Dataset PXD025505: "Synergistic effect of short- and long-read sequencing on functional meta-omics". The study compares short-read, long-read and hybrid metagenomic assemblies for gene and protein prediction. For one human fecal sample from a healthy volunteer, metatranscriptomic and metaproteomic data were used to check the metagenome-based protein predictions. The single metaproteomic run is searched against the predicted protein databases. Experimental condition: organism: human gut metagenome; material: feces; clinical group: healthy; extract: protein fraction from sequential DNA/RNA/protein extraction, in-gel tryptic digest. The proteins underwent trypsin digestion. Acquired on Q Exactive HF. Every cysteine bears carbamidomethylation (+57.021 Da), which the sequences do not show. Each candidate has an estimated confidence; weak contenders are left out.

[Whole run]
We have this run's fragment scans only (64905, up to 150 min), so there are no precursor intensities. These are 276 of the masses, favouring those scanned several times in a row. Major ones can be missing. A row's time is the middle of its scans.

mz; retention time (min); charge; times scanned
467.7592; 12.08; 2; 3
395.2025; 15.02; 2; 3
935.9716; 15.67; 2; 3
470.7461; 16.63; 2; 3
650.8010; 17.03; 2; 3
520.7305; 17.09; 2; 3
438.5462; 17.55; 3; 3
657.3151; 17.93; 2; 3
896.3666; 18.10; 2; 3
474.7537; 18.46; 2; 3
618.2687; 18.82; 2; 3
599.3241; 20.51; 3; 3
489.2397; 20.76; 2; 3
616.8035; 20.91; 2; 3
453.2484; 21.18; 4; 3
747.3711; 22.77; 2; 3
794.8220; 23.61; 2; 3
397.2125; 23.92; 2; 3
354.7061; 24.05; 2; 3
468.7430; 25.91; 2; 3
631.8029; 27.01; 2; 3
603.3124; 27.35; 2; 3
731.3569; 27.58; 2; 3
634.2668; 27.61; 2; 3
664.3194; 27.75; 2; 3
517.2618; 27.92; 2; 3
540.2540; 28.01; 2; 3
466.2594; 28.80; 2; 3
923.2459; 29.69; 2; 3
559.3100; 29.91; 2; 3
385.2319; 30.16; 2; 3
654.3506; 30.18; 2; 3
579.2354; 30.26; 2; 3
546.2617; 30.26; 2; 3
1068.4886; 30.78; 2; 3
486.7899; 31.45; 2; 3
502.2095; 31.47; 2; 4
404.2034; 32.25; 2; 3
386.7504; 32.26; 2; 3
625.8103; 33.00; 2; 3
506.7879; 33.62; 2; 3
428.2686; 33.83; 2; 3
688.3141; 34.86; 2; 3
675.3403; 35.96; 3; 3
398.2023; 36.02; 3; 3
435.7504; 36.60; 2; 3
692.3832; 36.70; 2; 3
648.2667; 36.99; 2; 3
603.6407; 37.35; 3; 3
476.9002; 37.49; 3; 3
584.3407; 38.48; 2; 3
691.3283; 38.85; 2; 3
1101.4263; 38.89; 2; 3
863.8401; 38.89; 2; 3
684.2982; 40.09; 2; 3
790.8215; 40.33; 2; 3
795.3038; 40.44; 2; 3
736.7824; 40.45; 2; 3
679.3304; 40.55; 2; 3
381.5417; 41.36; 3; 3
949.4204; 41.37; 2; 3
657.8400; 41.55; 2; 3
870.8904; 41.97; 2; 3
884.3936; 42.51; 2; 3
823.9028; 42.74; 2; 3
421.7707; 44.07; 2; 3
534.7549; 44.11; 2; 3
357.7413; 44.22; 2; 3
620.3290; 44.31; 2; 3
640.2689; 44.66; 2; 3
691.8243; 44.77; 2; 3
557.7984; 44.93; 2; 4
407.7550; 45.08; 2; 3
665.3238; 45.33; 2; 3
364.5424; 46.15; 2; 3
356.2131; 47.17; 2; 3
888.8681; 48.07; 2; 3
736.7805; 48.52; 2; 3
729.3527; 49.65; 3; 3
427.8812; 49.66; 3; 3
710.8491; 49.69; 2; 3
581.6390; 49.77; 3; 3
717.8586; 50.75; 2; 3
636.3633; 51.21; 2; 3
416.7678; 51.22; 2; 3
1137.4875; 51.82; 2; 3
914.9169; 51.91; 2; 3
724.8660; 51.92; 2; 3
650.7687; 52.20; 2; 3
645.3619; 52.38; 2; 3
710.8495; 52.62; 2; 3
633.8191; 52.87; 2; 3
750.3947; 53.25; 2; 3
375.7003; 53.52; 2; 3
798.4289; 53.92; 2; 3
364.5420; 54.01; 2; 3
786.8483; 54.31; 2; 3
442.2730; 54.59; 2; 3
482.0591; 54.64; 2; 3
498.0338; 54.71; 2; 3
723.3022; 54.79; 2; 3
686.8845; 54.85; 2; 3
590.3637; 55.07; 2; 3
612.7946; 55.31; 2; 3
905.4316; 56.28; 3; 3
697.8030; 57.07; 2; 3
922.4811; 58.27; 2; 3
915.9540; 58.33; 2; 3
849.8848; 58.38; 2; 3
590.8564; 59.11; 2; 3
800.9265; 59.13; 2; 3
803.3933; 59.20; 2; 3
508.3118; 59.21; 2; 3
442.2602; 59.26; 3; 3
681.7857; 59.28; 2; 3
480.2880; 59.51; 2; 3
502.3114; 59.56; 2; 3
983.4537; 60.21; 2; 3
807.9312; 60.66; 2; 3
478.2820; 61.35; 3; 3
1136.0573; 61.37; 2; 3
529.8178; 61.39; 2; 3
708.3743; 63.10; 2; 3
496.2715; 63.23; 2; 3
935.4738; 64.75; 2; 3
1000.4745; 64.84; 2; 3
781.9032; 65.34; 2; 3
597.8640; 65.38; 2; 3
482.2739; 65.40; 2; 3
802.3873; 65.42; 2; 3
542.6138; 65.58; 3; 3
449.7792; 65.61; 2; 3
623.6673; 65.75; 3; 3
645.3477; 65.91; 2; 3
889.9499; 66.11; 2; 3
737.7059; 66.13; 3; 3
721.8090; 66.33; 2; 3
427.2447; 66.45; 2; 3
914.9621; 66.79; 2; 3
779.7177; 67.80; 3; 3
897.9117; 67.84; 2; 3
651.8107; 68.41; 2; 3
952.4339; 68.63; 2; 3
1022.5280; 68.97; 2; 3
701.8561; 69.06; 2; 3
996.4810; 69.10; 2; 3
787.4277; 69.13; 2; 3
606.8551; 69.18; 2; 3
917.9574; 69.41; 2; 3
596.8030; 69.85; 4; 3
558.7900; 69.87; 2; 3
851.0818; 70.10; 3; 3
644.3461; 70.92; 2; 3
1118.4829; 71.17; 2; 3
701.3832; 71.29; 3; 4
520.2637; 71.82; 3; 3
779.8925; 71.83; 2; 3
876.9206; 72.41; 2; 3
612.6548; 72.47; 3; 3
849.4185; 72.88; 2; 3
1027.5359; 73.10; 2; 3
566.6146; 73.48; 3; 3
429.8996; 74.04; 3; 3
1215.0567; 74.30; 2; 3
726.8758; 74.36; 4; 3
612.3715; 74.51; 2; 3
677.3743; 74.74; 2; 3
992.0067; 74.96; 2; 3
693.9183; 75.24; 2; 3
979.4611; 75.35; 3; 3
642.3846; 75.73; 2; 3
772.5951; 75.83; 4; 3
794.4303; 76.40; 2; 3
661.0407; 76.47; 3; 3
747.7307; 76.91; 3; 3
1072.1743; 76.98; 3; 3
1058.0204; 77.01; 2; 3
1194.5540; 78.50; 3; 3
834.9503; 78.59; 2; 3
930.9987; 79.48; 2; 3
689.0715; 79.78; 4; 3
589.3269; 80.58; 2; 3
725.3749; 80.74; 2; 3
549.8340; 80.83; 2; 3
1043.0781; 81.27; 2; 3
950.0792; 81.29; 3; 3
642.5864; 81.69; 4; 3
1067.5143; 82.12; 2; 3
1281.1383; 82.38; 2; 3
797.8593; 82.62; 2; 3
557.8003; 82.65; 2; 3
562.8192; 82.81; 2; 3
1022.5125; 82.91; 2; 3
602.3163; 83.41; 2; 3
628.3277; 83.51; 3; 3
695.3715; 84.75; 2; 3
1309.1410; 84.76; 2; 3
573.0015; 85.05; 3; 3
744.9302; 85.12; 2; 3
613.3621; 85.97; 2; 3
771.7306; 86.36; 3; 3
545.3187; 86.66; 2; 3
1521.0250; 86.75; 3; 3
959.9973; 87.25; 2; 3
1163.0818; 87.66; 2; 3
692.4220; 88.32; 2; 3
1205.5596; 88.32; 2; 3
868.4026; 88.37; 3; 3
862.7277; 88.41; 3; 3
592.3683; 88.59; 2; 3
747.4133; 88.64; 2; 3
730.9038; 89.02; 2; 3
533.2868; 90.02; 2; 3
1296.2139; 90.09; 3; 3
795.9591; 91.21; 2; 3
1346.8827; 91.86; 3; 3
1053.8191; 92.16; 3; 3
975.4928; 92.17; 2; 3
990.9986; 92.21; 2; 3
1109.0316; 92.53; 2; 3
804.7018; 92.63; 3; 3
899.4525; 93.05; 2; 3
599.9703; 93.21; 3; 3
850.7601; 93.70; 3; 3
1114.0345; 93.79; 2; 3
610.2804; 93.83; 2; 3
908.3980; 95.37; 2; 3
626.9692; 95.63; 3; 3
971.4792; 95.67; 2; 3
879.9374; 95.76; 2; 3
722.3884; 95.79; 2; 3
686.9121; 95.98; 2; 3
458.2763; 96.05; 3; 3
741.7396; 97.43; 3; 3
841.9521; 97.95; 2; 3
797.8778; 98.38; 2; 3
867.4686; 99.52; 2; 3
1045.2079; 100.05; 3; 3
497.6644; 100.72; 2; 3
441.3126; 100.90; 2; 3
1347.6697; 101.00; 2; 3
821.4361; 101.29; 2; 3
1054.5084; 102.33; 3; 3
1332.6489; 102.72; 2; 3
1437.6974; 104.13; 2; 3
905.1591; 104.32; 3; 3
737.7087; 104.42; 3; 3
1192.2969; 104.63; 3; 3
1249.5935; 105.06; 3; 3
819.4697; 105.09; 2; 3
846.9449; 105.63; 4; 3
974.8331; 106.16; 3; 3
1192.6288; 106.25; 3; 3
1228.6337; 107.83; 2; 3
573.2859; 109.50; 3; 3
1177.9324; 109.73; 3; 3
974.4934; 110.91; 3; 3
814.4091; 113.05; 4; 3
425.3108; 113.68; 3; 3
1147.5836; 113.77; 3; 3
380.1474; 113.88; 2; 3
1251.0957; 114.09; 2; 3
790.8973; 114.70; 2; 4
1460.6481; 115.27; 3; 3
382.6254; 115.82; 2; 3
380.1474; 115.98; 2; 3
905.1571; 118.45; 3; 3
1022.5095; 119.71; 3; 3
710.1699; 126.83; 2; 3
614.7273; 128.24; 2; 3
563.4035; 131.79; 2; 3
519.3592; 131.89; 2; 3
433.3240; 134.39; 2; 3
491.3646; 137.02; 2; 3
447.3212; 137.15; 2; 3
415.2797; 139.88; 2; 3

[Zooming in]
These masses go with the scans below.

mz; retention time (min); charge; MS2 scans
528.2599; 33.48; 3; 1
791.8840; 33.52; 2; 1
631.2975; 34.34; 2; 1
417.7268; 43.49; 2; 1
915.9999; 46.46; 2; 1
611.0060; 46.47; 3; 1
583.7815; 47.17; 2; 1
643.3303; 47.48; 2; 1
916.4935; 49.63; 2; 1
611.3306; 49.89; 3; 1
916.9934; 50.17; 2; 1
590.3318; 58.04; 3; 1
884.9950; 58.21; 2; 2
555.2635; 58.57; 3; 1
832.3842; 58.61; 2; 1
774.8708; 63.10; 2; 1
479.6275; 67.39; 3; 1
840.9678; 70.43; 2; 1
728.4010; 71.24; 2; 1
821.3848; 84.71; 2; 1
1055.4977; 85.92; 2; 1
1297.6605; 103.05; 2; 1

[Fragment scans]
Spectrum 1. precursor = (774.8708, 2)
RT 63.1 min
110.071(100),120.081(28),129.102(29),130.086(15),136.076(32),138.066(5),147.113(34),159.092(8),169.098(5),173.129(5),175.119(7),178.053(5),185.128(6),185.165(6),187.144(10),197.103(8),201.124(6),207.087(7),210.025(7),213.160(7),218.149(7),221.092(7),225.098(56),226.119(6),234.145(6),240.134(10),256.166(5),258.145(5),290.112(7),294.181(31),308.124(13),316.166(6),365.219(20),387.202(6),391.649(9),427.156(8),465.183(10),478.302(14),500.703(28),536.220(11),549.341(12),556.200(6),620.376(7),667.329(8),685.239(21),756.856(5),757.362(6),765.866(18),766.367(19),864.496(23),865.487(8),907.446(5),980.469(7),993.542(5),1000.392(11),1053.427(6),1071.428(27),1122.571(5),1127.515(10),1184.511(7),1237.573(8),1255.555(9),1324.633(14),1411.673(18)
Potential peptides:
- HSSDEEPFAALAFK (prob. 0.99)
Peaks accounted for: 110.071 = imm. H, 120.081 = imm. F, 129.102 = y1-H2O, 130.086 = y1-NH3, 147.113 = y1, 185.128 = internal-AL, 197.103 = a2, 207.087 = b2-H2O, 225.098 = b2, 256.166 = internal-AAL, 294.181 = y2, 316.166 = internal-PFA, 365.219 = y3, 387.202 = internal-PFAA, 391.649 = b7 2+, 427.156 = b4, 465.183 = b8 2+, 478.302 = y4, 500.703 = b9 2+, 536.220 = b10 2+, 549.341 = y5, 556.200 = b5, 620.376 = y6, 685.239 = b6, 765.866 = precursor-H2O 2+, 766.367 = precursor-NH3 2+, 864.496 = y8, 993.542 = y9, 1000.392 = b9, 1053.427 = b10-H2O, 1071.428 = b10, 1122.571 = y10, 1184.511 = b11, 1255.555 = b12, 1324.633 = y12, 1411.673 = y13

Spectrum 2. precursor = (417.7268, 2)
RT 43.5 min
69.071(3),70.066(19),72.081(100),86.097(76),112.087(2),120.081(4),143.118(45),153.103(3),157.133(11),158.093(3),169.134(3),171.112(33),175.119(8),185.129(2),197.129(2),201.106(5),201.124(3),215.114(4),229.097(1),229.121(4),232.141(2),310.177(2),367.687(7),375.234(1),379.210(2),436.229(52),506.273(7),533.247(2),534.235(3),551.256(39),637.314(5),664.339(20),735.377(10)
Potential peptides:
- VALDFGGR (prob. 0.95)
Peaks accounted for: 72.081 = imm. V, 86.097 = imm. L/I, 112.087 = imm. R-NH3, 120.081 = imm. F, 143.118 = a2, 153.103 = b2-H2O, 157.133 = internal-AL-CO, 158.093 = y1-NH3, 171.112 = b2, 175.119 = y1, 185.129 = internal-AL, 215.114 = y2-NH3, 232.141 = y2, 436.229 = y4, 533.247 = y5-H2O, 534.235 = y5-NH3, 551.256 = y5, 664.339 = y6, 735.377 = y7

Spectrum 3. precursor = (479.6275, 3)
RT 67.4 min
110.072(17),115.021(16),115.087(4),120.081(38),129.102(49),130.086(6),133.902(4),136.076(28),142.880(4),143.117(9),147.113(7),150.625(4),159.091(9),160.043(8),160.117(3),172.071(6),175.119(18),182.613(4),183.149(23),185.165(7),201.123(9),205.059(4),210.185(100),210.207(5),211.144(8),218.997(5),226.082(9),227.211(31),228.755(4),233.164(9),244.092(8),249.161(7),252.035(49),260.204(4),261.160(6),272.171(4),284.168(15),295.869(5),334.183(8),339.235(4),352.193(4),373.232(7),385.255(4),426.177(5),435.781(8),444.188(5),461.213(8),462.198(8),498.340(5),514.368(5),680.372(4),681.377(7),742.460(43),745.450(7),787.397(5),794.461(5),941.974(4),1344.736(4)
Potential peptides:
- ENLPIKPFILPR (prob. 0.99)
Peaks accounted for: 120.081 = imm. F, 175.119 = y1, 226.082 = b2-H2O, 244.092 = b2, 272.171 = y2, 385.255 = y3, 435.781 = y7 2+, 498.340 = y4, 742.460 = y6

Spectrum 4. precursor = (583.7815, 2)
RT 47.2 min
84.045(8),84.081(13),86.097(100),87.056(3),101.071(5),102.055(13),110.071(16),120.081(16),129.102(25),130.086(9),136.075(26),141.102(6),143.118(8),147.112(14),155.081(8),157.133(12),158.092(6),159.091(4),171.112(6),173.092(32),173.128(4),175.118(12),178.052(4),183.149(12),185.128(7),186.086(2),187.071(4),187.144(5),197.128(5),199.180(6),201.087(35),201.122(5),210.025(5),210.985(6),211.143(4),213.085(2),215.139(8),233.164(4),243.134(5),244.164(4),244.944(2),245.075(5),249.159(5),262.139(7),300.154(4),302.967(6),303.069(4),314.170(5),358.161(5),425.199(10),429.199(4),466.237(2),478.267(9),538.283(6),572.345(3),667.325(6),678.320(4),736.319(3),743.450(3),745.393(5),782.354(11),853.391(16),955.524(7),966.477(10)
Potential peptides:
- AELADELYDK (prob. 0.99)
Peaks accounted for: 84.045 = imm. E-H2O, 84.081 = imm. K-NH3, 86.097 = imm. L/I, 102.055 = imm. E, 129.102 = y1-H2O, 130.086 = y1-NH3, 136.075 = imm. Y, 147.112 = y1, 157.133 = internal-LA-CO, 173.092 = a2, 185.128 = internal-LA, 187.071 = internal-AD, 201.087 = b2, 215.139 = internal-EL-CO, 243.134 = internal-EL, 245.075 = internal-DE, 262.139 = y2, 300.154 = internal-LAD, 314.170 = b3, 358.161 = internal-DEL, 425.199 = y3, 429.199 = internal-ELAD, 538.283 = y4, 667.325 = y5, 782.354 = y6, 853.391 = y7, 966.477 = y8

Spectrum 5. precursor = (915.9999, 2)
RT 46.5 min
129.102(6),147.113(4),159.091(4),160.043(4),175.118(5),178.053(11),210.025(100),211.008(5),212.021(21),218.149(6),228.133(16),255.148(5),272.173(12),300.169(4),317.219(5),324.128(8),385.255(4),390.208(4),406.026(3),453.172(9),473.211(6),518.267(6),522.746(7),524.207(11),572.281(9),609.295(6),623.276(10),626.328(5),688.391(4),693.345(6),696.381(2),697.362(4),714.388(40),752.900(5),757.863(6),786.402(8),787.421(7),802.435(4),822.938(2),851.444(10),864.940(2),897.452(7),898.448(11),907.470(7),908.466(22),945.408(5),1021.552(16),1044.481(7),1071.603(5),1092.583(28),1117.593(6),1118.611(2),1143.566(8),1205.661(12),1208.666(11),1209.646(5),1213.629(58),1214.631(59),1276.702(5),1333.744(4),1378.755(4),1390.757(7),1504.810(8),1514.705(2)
Potential peptides:
- LNVNGGAIALGHPVGASGAR (prob. 0.99)
Peaks accounted for: 175.118 = y1, 228.133 = b2, 390.208 = y4, 518.267 = y6, 609.295 = b7-NH3, 626.328 = b7, 696.381 = y8-H2O, 697.362 = y8-NH3, 714.388 = y8, 752.900 = y17 2+, 802.435 = y18 2+, 851.444 = y9, 908.466 = y10, 1021.552 = y11, 1092.583 = y12, 1117.593 = b12, 1205.661 = y13, 1276.702 = y14, 1333.744 = y15, 1390.757 = y16, 1504.810 = y17
Probably co-isolated: DAHEAVHNAVVLEEVAK (2+), giving 147.113 = y1, 218.149 = y2, 317.219 = y3, 324.128 = b3, 453.172 = b4, 524.207 = b5, 623.276 = b6, 945.408 = b9, 1044.481 = b10, 1071.603 = y10, 1208.666 = y11, 1378.755 = y13

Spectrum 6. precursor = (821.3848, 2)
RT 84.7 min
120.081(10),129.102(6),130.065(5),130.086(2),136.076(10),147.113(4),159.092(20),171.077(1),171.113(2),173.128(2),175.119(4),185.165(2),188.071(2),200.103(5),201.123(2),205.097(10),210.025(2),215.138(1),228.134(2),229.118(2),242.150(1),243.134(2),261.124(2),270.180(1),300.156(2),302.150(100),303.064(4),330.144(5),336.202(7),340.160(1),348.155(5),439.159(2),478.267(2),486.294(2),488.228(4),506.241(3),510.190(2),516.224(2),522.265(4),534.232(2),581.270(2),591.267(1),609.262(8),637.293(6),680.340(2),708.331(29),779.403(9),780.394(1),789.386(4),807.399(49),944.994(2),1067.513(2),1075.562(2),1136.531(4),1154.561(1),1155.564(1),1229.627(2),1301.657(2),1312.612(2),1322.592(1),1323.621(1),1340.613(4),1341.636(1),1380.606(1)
Potential peptides:
- VVHGEDAVPYSWPW (prob. 0.99)
Peaks accounted for: 136.076 = imm. Y, 159.092 = imm. W, 171.113 = internal-AV, 205.097 = y1, 261.124 = internal-PY, 302.150 = y2, 330.144 = internal-PYS-H2O, 336.202 = b3, 348.155 = internal-PYS, 439.159 = internal-HGED, 488.228 = y3, 522.265 = b5, 534.232 = internal-PYSW, 637.293 = b6, 680.340 = a7, 708.331 = b7, 779.403 = a8, 789.386 = b8-H2O, 807.399 = b8, 1067.513 = b10, 1136.531 = b11-H2O, 1340.613 = b12

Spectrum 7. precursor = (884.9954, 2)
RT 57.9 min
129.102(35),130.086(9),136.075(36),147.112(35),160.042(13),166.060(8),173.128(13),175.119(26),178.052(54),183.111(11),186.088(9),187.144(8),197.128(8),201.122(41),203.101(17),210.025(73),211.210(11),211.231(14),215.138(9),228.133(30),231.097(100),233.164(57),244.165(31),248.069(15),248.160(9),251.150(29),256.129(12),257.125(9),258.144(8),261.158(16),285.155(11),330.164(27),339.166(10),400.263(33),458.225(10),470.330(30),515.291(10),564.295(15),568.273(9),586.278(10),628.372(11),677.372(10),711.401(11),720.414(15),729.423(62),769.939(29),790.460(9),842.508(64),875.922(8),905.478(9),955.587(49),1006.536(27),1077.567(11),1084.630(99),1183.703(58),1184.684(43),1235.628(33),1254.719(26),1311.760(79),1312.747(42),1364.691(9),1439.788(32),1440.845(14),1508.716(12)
Potential peptides:
- TEVQGAVEIITIDRPK (prob. 0.99)
Peaks accounted for: 129.102 = y1-H2O, 130.086 = y1-NH3, 147.112 = y1, 186.088 = internal-QG, 187.144 = internal-IT-CO, 197.128 = internal-IT-H2O, 203.101 = a2, 215.138 = internal-IT, 228.133 = internal-VQ, 231.097 = b2, 244.165 = y2, 257.125 = internal-QGA, 285.155 = internal-VQG, 330.164 = b3, 400.263 = y3, 458.225 = b4, 515.291 = y4, 568.273 = b6-H2O, 586.278 = b6, 628.372 = y5, 711.401 = y6-H2O, 720.414 = y13 2+, 729.423 = y6, 769.939 = y14 2+, 842.508 = y7, 955.587 = y8, 1084.630 = y9, 1183.703 = y10, 1254.719 = y11, 1311.760 = y12

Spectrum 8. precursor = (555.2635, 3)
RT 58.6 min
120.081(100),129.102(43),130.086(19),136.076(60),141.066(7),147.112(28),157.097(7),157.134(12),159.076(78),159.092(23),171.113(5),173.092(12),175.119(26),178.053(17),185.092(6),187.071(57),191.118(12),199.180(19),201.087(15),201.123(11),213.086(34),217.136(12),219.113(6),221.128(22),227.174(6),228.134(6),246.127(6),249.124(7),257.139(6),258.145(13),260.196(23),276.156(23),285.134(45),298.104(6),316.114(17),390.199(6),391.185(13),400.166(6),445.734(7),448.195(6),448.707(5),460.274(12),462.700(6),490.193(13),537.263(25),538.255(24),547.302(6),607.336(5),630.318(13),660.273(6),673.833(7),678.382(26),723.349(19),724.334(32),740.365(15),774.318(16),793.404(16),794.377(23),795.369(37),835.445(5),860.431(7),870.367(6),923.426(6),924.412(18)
Potential peptides:
- FHPDYNPDAFAEIK (prob. 0.99)
Peaks accounted for: 120.081 = imm. F, 129.102 = y1-H2O, 130.086 = y1-NH3, 136.076 = imm. Y, 147.112 = y1, 257.139 = a2, 260.196 = y2, 285.134 = b2, 445.734 = y8 2+, 460.274 = y4, 490.193 = internal-PDYN, 607.336 = y5, 660.273 = b5, 678.382 = y6, 774.318 = b6, 793.404 = y7

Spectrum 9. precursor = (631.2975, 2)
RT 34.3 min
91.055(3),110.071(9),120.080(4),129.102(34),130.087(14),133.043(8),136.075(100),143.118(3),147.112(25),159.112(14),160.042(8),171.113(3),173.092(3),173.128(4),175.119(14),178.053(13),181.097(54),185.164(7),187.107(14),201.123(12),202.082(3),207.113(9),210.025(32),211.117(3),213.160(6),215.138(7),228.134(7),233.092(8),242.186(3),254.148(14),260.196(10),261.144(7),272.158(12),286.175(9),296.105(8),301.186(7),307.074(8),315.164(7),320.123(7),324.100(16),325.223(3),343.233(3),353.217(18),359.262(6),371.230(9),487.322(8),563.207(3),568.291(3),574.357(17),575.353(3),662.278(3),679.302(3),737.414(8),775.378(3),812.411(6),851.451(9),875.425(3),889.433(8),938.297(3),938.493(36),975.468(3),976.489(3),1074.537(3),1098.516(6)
Potential peptides:
- YCSNYSGAVIK (prob. 0.99)
Peaks accounted for: 129.102 = y1-H2O, 130.087 = y1-NH3, 133.043 = imm. C(cam), 136.075 = imm. Y, 147.112 = y1, 228.134 = internal-GAV, 242.186 = y2-H2O, 260.196 = y2, 296.105 = a2, 315.164 = internal-SGAV, 324.100 = b2, 359.262 = y3, 487.322 = y5, 574.357 = y6, 737.414 = y7, 851.451 = y8, 938.493 = y9, 1098.516 = y10

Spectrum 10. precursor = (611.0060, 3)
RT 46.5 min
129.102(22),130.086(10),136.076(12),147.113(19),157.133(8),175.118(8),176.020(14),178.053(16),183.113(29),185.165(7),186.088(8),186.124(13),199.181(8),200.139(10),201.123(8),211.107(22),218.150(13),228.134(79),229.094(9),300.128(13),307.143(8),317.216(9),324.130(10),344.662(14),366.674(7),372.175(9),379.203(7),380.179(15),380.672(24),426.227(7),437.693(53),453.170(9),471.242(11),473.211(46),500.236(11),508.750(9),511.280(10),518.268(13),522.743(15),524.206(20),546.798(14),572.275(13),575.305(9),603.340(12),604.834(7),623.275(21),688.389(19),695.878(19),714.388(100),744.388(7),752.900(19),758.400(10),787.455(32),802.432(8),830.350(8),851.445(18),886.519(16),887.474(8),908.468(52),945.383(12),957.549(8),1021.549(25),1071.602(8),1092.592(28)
Same neutral mass as scan 5, in a different charge state and at about the same time. Shared peaks include scan 5's y6, y8, y9, y10, y11, y12, y17 2+ and y18 2+.
Potential peptides:
- LNVNGGAIALGHPVGASGAR (prob. 0.99)
Peaks accounted for: 175.118 = y1, 186.088 = internal-GGA, 200.139 = a2, 211.107 = b2-NH3, 228.134 = b2, 229.094 = internal-NGG, 300.128 = internal-NGGA, 426.227 = y9 2+, 511.280 = y11 2+, 518.268 = y6, 546.798 = y12 2+, 603.340 = y13 2+, 695.878 = y16 2+, 714.388 = y8, 744.388 = y17-NH3 2+, 752.900 = y17 2+, 802.432 = y18 2+, 851.445 = y9, 908.468 = y10, 1021.549 = y11, 1092.592 = y12
Probably co-isolated: DAHEAVHNAVVLEEVAK (3+), giving 147.113 = y1, 218.150 = y2, 317.216 = y3, 324.130 = b3, 453.170 = b4, 524.206 = b5, 575.305 = y5, 623.275 = b6, 688.389 = y6, 787.455 = y7, 886.519 = y8, 1071.602 = y10

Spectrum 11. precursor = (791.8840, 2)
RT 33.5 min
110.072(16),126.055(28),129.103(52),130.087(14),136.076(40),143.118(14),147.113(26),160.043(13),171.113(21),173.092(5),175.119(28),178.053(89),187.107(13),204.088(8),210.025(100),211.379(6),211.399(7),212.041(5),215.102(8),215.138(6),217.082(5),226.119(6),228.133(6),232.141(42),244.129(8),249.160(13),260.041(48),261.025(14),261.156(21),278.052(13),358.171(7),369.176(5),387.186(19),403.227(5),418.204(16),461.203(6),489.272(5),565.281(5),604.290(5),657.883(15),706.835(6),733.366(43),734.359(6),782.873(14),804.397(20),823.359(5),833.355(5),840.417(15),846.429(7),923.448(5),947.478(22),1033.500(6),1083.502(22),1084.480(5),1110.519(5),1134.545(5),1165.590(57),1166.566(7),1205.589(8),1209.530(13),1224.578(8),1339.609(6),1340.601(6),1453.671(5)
Potential peptides:
- VATDINEHVDDINK (prob. 0.90)
Peaks accounted for: 110.072 = imm. H, 129.103 = y1-H2O, 130.087 = y1-NH3, 143.118 = a2, 147.113 = y1, 171.113 = b2, 244.129 = y2-NH3, 261.156 = y2, 369.176 = b4-H2O, 387.186 = b4, 489.272 = y4, 604.290 = y5, 706.835 = y12 2+, 782.873 = precursor-H2O 2+, 840.417 = y7, 1083.502 = y9, 1209.530 = b11

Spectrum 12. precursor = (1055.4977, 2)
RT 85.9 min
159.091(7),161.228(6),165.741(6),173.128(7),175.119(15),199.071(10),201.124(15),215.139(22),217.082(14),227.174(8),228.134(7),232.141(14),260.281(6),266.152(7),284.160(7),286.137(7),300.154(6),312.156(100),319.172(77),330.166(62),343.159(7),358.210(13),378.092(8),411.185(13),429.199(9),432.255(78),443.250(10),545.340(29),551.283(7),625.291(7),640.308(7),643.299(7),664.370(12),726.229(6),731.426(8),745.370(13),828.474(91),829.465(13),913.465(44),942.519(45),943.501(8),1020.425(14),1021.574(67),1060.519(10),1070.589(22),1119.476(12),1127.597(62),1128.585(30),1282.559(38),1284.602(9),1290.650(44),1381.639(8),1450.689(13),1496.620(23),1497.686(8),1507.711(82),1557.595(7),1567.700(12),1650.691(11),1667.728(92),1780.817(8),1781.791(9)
Potential peptides:
- DTLICGCYGQNPWLLSGR (prob. 0.99)
Peaks accounted for: 159.091 = imm. W, 173.128 = internal-LS-CO, 175.119 = y1, 199.071 = b2-H2O, 201.124 = internal-LS, 215.139 = internal-TL, 217.082 = b2, 227.174 = internal-LI, 232.141 = y2, 312.156 = b3-H2O, 319.172 = y3, 330.166 = b3, 378.092 = internal-CGC, 432.255 = y4, 443.250 = b4, 545.340 = y5, 731.426 = y6, 828.474 = y7, 942.519 = y8, 1127.597 = y10, 1290.650 = y11, 1450.689 = y12, 1507.711 = y13, 1667.728 = y14, 1780.817 = y15

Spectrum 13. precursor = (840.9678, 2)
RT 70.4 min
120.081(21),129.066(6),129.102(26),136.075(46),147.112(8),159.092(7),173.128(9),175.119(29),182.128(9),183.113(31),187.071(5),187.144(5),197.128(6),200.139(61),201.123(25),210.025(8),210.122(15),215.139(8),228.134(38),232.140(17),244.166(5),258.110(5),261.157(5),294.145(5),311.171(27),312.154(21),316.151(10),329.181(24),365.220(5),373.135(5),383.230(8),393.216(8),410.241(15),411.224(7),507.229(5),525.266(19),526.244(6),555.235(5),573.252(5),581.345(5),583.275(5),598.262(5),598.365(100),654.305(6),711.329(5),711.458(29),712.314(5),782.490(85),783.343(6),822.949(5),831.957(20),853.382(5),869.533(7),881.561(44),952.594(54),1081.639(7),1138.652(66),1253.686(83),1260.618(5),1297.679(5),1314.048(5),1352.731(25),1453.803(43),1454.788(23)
Potential peptides:
- QVTVDGEAVALPVAVGR (prob. 0.99)
Peaks accounted for: 173.128 = internal-VT-CO, 175.119 = y1, 183.113 = internal-VT-H2O, 187.071 = internal-GE, 197.128 = internal-PV, 200.139 = a2, 201.123 = internal-VT, 210.122 = b2-H2O, 228.134 = b2, 232.140 = y2, 258.110 = internal-GEA, 311.171 = b3-H2O, 312.154 = b3-NH3, 316.151 = internal-TVD, 329.181 = b3, 373.135 = internal-DGEA, 383.230 = y8-NH3 2+, 410.241 = b4-H2O, 411.224 = b4-NH3, 525.266 = b5-H2O, 581.345 = y6-NH3, 583.275 = b6-NH3, 598.365 = y6, 711.329 = b7-H2O, 711.458 = y7, 712.314 = b7-NH3, 782.490 = y8, 831.957 = precursor-H2O 2+, 881.561 = y9, 952.594 = y10, 1081.639 = y11, 1138.652 = y12, 1253.686 = y13, 1453.803 = y15

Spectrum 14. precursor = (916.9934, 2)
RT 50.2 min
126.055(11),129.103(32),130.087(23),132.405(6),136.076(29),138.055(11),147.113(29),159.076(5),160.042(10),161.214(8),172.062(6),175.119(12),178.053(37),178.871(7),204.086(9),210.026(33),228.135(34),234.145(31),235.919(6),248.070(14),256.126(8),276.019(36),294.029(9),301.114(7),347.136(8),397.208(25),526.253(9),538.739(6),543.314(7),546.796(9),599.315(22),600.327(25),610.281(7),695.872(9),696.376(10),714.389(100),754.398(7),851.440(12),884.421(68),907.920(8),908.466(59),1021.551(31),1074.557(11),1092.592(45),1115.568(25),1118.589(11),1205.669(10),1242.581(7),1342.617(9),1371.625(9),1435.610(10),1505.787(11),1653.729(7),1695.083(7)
Potential peptides:
- LNVN(deam)GGAIALGHPVGASGAR picked at isotope +1 (prob. 0.90)
Peaks accounted for: 175.119 = y1, 228.135 = b2, 301.114 = internal-N(deam)GGA, 546.796 = y12 2+, 599.315 = y7-H2O, 610.281 = b7-NH3, 695.872 = y16 2+, 696.376 = y8-H2O, 714.389 = y8, 851.440 = y9, 908.466 = y10, 1021.551 = y11, 1092.592 = y12, 1118.589 = b12, 1205.669 = y13, 1505.787 = y17

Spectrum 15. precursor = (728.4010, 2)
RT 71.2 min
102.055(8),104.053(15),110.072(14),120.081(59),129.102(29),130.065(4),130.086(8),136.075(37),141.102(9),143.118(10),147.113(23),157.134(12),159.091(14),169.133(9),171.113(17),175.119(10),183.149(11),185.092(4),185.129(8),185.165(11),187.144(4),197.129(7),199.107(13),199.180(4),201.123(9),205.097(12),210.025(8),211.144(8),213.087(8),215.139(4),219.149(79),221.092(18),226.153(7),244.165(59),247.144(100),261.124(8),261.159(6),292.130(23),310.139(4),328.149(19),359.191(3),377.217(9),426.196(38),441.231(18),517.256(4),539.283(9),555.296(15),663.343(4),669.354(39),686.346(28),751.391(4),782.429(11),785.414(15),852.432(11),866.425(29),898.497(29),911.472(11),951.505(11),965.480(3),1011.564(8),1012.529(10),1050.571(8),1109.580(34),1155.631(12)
Potential peptides:
- YGAIVVATGFDTIK picked at isotope +1 (prob. 0.60)
Peaks accounted for: 120.081 = imm. F, 129.102 = y1-H2O, 130.086 = y1-NH3, 136.075 = imm. Y, 147.113 = y1, 221.092 = b2, 292.130 = b3, 663.343 = y6-NH3, 852.432 = y8, 951.505 = y9, 1050.571 = y10

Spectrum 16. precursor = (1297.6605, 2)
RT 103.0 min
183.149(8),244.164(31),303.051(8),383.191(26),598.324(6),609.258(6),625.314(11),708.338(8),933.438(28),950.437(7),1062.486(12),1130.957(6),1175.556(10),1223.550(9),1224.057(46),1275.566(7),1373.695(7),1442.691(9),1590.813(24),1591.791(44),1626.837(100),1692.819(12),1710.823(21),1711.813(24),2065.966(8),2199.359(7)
Potential peptides:
- FTFTQTEIPGVVVIEPQVFGDDR (prob. 0.90)
Peaks accounted for: 609.258 = y5, 933.438 = y8, 1062.486 = y9, 1175.556 = y10, 1373.695 = y12, 1626.837 = y15

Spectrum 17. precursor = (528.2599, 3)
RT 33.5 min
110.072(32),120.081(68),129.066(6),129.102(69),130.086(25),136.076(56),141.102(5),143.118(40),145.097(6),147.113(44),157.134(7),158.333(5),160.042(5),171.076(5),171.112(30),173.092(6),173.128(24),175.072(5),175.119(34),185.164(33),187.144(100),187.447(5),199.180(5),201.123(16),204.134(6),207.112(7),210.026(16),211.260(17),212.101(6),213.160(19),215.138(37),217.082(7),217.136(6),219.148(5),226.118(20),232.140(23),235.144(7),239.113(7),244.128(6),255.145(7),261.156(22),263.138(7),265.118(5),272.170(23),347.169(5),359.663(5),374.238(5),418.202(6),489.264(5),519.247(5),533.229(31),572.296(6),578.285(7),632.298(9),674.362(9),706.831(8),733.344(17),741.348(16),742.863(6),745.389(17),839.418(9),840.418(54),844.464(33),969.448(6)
The same neutral mass as scan 11, in a different charge state and at about the same time. The peaks in common include that scan's b2, y1, y2, y4, y7 and y12 2+.
Potential peptides:
- VATDINEHVDDINK (prob. 0.99)
Peaks accounted for: 110.072 = imm. H, 129.102 = y1-H2O, 130.086 = y1-NH3, 143.118 = a2, 147.113 = y1, 171.112 = b2, 244.128 = y2-NH3, 261.156 = y2, 374.238 = y3, 489.264 = y4, 706.831 = y12 2+, 733.344 = y13-H2O 2+, 840.418 = y7, 969.448 = y8

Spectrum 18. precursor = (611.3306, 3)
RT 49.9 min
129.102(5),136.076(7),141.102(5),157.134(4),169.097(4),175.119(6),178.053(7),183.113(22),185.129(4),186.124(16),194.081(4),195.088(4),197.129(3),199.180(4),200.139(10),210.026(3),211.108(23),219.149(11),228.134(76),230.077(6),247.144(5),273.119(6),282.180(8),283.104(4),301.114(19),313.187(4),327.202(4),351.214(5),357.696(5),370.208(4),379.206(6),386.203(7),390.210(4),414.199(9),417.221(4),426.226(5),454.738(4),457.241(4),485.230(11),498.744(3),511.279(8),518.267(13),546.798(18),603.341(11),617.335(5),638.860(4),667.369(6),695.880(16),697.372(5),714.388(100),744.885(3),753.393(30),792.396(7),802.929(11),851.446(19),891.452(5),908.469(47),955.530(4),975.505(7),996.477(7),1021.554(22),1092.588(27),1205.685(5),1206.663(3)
Against scan 10, the neutral mass is about 0.97 Da heavier. The peaks in common include that scan's y9 2+, y10, y11, y11 2+, y12, y12 2+, y13 2+ and y16 2+. Shifted by that mass, divided by the ion's charge: that scan's y17 2+ to 753.393, y18 2+ to 802.929.
Potential peptides:
- LNVN(deam)GGAIALGHPVGASGAR (prob. 0.99)
Peaks accounted for: 157.134 = internal-AI-CO, 175.119 = y1, 185.129 = internal-AI, 195.088 = internal-GH, 197.129 = internal-PV, 200.139 = a2, 211.108 = b2-NH3, 228.134 = b2, 230.077 = internal-N(deam)GG, 273.119 = internal-GASG, 301.114 = internal-N(deam)GGA, 313.187 = internal-GAIA, 327.202 = b3, 357.696 = y8 2+, 379.206 = internal-ALGH, 390.210 = y4, 417.221 = y9-H2O 2+, 426.226 = y9 2+, 454.738 = y10 2+, 511.279 = y11 2+, 518.267 = y6, 546.798 = y12 2+, 603.341 = y13 2+, 617.335 = y7, 638.860 = y14 2+, 667.369 = y15 2+, 695.880 = y16 2+, 714.388 = y8, 744.885 = y17-NH3 2+, 753.393 = y17 2+, 802.929 = y18 2+, 851.446 = y9, 908.469 = y10, 1021.554 = y11, 1092.588 = y12

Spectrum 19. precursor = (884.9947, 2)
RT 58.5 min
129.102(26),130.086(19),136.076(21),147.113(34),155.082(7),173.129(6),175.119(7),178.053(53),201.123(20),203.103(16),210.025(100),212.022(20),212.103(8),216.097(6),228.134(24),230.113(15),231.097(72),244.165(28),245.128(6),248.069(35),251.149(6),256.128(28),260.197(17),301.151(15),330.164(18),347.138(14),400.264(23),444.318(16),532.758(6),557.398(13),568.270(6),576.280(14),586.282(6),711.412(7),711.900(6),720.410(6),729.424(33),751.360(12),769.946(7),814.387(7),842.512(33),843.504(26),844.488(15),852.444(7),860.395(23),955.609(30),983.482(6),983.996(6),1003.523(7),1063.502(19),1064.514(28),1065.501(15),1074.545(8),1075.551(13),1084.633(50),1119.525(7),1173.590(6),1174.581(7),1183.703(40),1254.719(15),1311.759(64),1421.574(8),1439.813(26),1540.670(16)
Same precursor as scan 7. The peaks in common include that scan's y3, y6, y7, y9, y10, y12, y13 2+ and y14 2+.
Potential peptides:
- TEVQGAVEIITIDRPK (prob. 0.99)
Peaks accounted for: 129.102 = y1-H2O, 130.086 = y1-NH3, 147.113 = y1, 203.103 = a2, 228.134 = internal-VQ, 231.097 = b2, 244.165 = y2, 330.164 = b3, 400.264 = y3, 568.270 = b6-H2O, 586.282 = b6, 711.412 = y6-H2O, 711.900 = y13-NH3 2+, 720.410 = y13 2+, 729.424 = y6, 769.946 = y14 2+, 814.387 = b8, 842.512 = y7, 1084.633 = y9, 1183.703 = y10, 1311.759 = y12, 1439.813 = y13

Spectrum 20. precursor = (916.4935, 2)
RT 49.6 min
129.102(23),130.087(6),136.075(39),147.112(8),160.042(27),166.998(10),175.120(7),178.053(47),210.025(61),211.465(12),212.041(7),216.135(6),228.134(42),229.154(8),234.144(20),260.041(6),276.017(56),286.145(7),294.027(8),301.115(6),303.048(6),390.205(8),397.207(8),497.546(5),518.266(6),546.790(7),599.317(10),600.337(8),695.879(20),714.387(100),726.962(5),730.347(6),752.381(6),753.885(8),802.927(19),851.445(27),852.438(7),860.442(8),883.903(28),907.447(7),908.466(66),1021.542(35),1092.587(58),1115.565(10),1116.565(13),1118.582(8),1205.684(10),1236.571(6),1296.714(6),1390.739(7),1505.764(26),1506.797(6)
Same neutral mass as scan 18, at another charge and at about the same time. Shared peaks include scan 18's y8, y9, y10, y11, y12, y12 2+, y16 2+ and y18 2+.
Potential peptides:
- LNVN(deam)GGAIALGHPVGASGAR (prob. 0.99)
Peaks accounted for: 175.120 = y1, 228.134 = b2, 301.115 = internal-N(deam)GGA, 390.205 = y4, 518.266 = y6, 546.790 = y12 2+, 599.317 = y7-H2O, 695.879 = y16 2+, 714.387 = y8, 802.927 = y18 2+, 851.445 = y9, 908.466 = y10, 1021.542 = y11, 1092.587 = y12, 1118.582 = b12, 1205.684 = y13, 1296.714 = b14-H2O, 1390.739 = y16, 1505.764 = y17

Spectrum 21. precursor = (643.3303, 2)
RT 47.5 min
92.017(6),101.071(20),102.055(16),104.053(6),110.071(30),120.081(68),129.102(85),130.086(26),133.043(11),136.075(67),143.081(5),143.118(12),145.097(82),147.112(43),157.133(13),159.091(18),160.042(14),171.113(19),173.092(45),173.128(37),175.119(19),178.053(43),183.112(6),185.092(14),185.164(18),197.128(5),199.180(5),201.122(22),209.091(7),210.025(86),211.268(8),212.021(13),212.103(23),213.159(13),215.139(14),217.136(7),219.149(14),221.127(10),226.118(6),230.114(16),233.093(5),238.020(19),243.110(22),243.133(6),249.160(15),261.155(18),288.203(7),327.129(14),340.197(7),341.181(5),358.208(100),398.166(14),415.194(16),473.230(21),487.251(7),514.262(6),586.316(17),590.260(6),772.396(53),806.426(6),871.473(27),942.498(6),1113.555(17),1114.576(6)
Potential peptides:
- TAGNAVWLDPNK (prob. 0.99)
Peaks accounted for: 129.102 = y1-H2O, 130.086 = y1-NH3, 143.118 = internal-AV-CO, 145.097 = a2, 147.112 = y1, 159.091 = imm. W, 171.113 = internal-AV, 173.092 = b2, 212.103 = b3-H2O, 230.114 = b3, 243.110 = internal-AGN, 261.155 = y2, 327.129 = b4-NH3, 340.197 = y3-H2O, 341.181 = y3-NH3, 358.208 = y3, 398.166 = b5-NH3, 415.194 = b5, 473.230 = y4, 514.262 = b6, 586.316 = y5, 772.396 = y6, 871.473 = y7, 942.498 = y8, 1113.555 = y10

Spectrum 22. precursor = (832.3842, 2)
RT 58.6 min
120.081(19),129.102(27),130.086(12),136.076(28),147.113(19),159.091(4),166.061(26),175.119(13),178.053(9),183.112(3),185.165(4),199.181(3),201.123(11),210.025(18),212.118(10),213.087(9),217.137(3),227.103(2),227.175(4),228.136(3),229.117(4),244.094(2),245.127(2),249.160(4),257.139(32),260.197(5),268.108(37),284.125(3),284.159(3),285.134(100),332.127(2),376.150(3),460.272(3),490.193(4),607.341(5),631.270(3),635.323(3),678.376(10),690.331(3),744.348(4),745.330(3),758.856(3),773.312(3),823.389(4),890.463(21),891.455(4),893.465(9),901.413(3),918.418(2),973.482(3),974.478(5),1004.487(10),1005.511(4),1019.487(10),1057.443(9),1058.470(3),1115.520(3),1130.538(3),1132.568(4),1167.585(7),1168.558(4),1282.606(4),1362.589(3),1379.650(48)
Same neutral mass as scan 8, at another charge and at about the same time. Recurring here: scan 8's b2, y1, y2, y4, y5 and y6.
Potential peptides:
- FHPDYNPDAFAEIK (prob. 0.90)
Peaks accounted for: 120.081 = imm. F, 129.102 = y1-H2O, 130.086 = y1-NH3, 136.076 = imm. Y, 147.113 = y1, 213.087 = internal-PD, 257.139 = a2, 260.197 = y2, 284.125 = internal-PDA, 285.134 = b2, 376.150 = internal-PDY, 460.272 = y4, 490.193 = internal-PDYN, 607.341 = y5, 631.270 = internal-PDAFAE, 678.376 = y6, 690.331 = y12 2+, 758.856 = y13 2+, 823.389 = precursor-H2O 2+, 890.463 = y8, 1004.487 = y9, 1057.443 = b9, 1167.585 = y10, 1282.606 = y11, 1379.650 = y12

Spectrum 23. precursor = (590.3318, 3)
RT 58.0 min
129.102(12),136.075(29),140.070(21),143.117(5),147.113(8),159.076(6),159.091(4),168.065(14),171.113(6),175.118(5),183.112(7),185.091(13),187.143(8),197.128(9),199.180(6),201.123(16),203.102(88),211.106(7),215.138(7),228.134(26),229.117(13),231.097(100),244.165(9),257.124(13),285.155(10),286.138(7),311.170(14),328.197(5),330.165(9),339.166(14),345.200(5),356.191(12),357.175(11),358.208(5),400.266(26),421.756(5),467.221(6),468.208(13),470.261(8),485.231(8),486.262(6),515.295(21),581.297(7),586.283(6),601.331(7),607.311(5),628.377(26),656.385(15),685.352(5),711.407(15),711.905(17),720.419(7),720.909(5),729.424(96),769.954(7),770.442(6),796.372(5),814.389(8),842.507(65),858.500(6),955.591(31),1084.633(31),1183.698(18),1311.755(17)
Same neutral mass as scan 19, in a different charge state and at about the same time. The peaks in common include scan 19's y3, y6, y7, y9, y10, y12, y13 2+ and y14 2+.
Potential peptides:
- TEVQGAVEIITIDRPK (prob. 0.99)
Peaks accounted for: 129.102 = y1-H2O, 143.117 = internal-AV-CO, 147.113 = y1, 171.113 = internal-AV, 187.143 = internal-IT-CO, 197.128 = internal-IT-H2O, 201.123 = internal-EV-CO, 203.102 = a2, 211.106 = internal-EV-H2O, 215.138 = internal-IT, 228.134 = internal-VQ, 229.117 = internal-EV, 231.097 = b2, 244.165 = y2, 257.124 = internal-QGA, 285.155 = internal-VQG, 330.165 = b3, 339.166 = internal-EVQ-H2O, 356.191 = internal-VQGA, 357.175 = internal-EVQ, 400.266 = y3, 421.756 = y7 2+, 515.295 = y4, 586.283 = b6, 628.377 = y5, 656.385 = y12 2+, 685.352 = b7, 711.407 = y6-H2O, 711.905 = y13-NH3 2+, 720.419 = y13 2+, 729.424 = y6, 769.954 = y14 2+, 796.372 = b8-H2O, 814.389 = b8, 842.507 = y7, 955.591 = y8, 1084.633 = y9, 1183.698 = y10, 1311.755 = y12

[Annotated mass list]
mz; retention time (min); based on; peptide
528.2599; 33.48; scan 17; VATDINEHVDDINK
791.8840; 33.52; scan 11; VATDINEHVDDINK
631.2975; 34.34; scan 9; YCSNYSGAVIK
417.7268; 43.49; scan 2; VALDFGGR
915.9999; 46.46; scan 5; LNVNGGAIALGHPVGASGAR
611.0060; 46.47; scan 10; LNVNGGAIALGHPVGASGAR
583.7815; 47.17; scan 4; AELADELYDK
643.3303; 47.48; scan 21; TAGNAVWLDPNK
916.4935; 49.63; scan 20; LNVN(deam)GGAIALGHPVGASGAR
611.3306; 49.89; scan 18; LNVN(deam)GGAIALGHPVGASGAR
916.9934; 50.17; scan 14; LNVN(deam)GGAIALGHPVGASGAR picked at isotope +1
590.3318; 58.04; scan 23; TEVQGAVEIITIDRPK
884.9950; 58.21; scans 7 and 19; TEVQGAVEIITIDRPK
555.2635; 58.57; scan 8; FHPDYNPDAFAEIK
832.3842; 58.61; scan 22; FHPDYNPDAFAEIK
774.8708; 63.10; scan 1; HSSDEEPFAALAFK
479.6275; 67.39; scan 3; ENLPIKPFILPR
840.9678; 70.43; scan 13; QVTVDGEAVALPVAVGR
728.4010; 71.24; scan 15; YGAIVVATGFDTIK picked at isotope +1 (uncertain)
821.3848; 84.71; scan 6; VVHGEDAVPYSWPW
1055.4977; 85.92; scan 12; DTLICGCYGQNPWLLSGR
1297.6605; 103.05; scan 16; FTFTQTEIPGVVVIEPQVFGDDR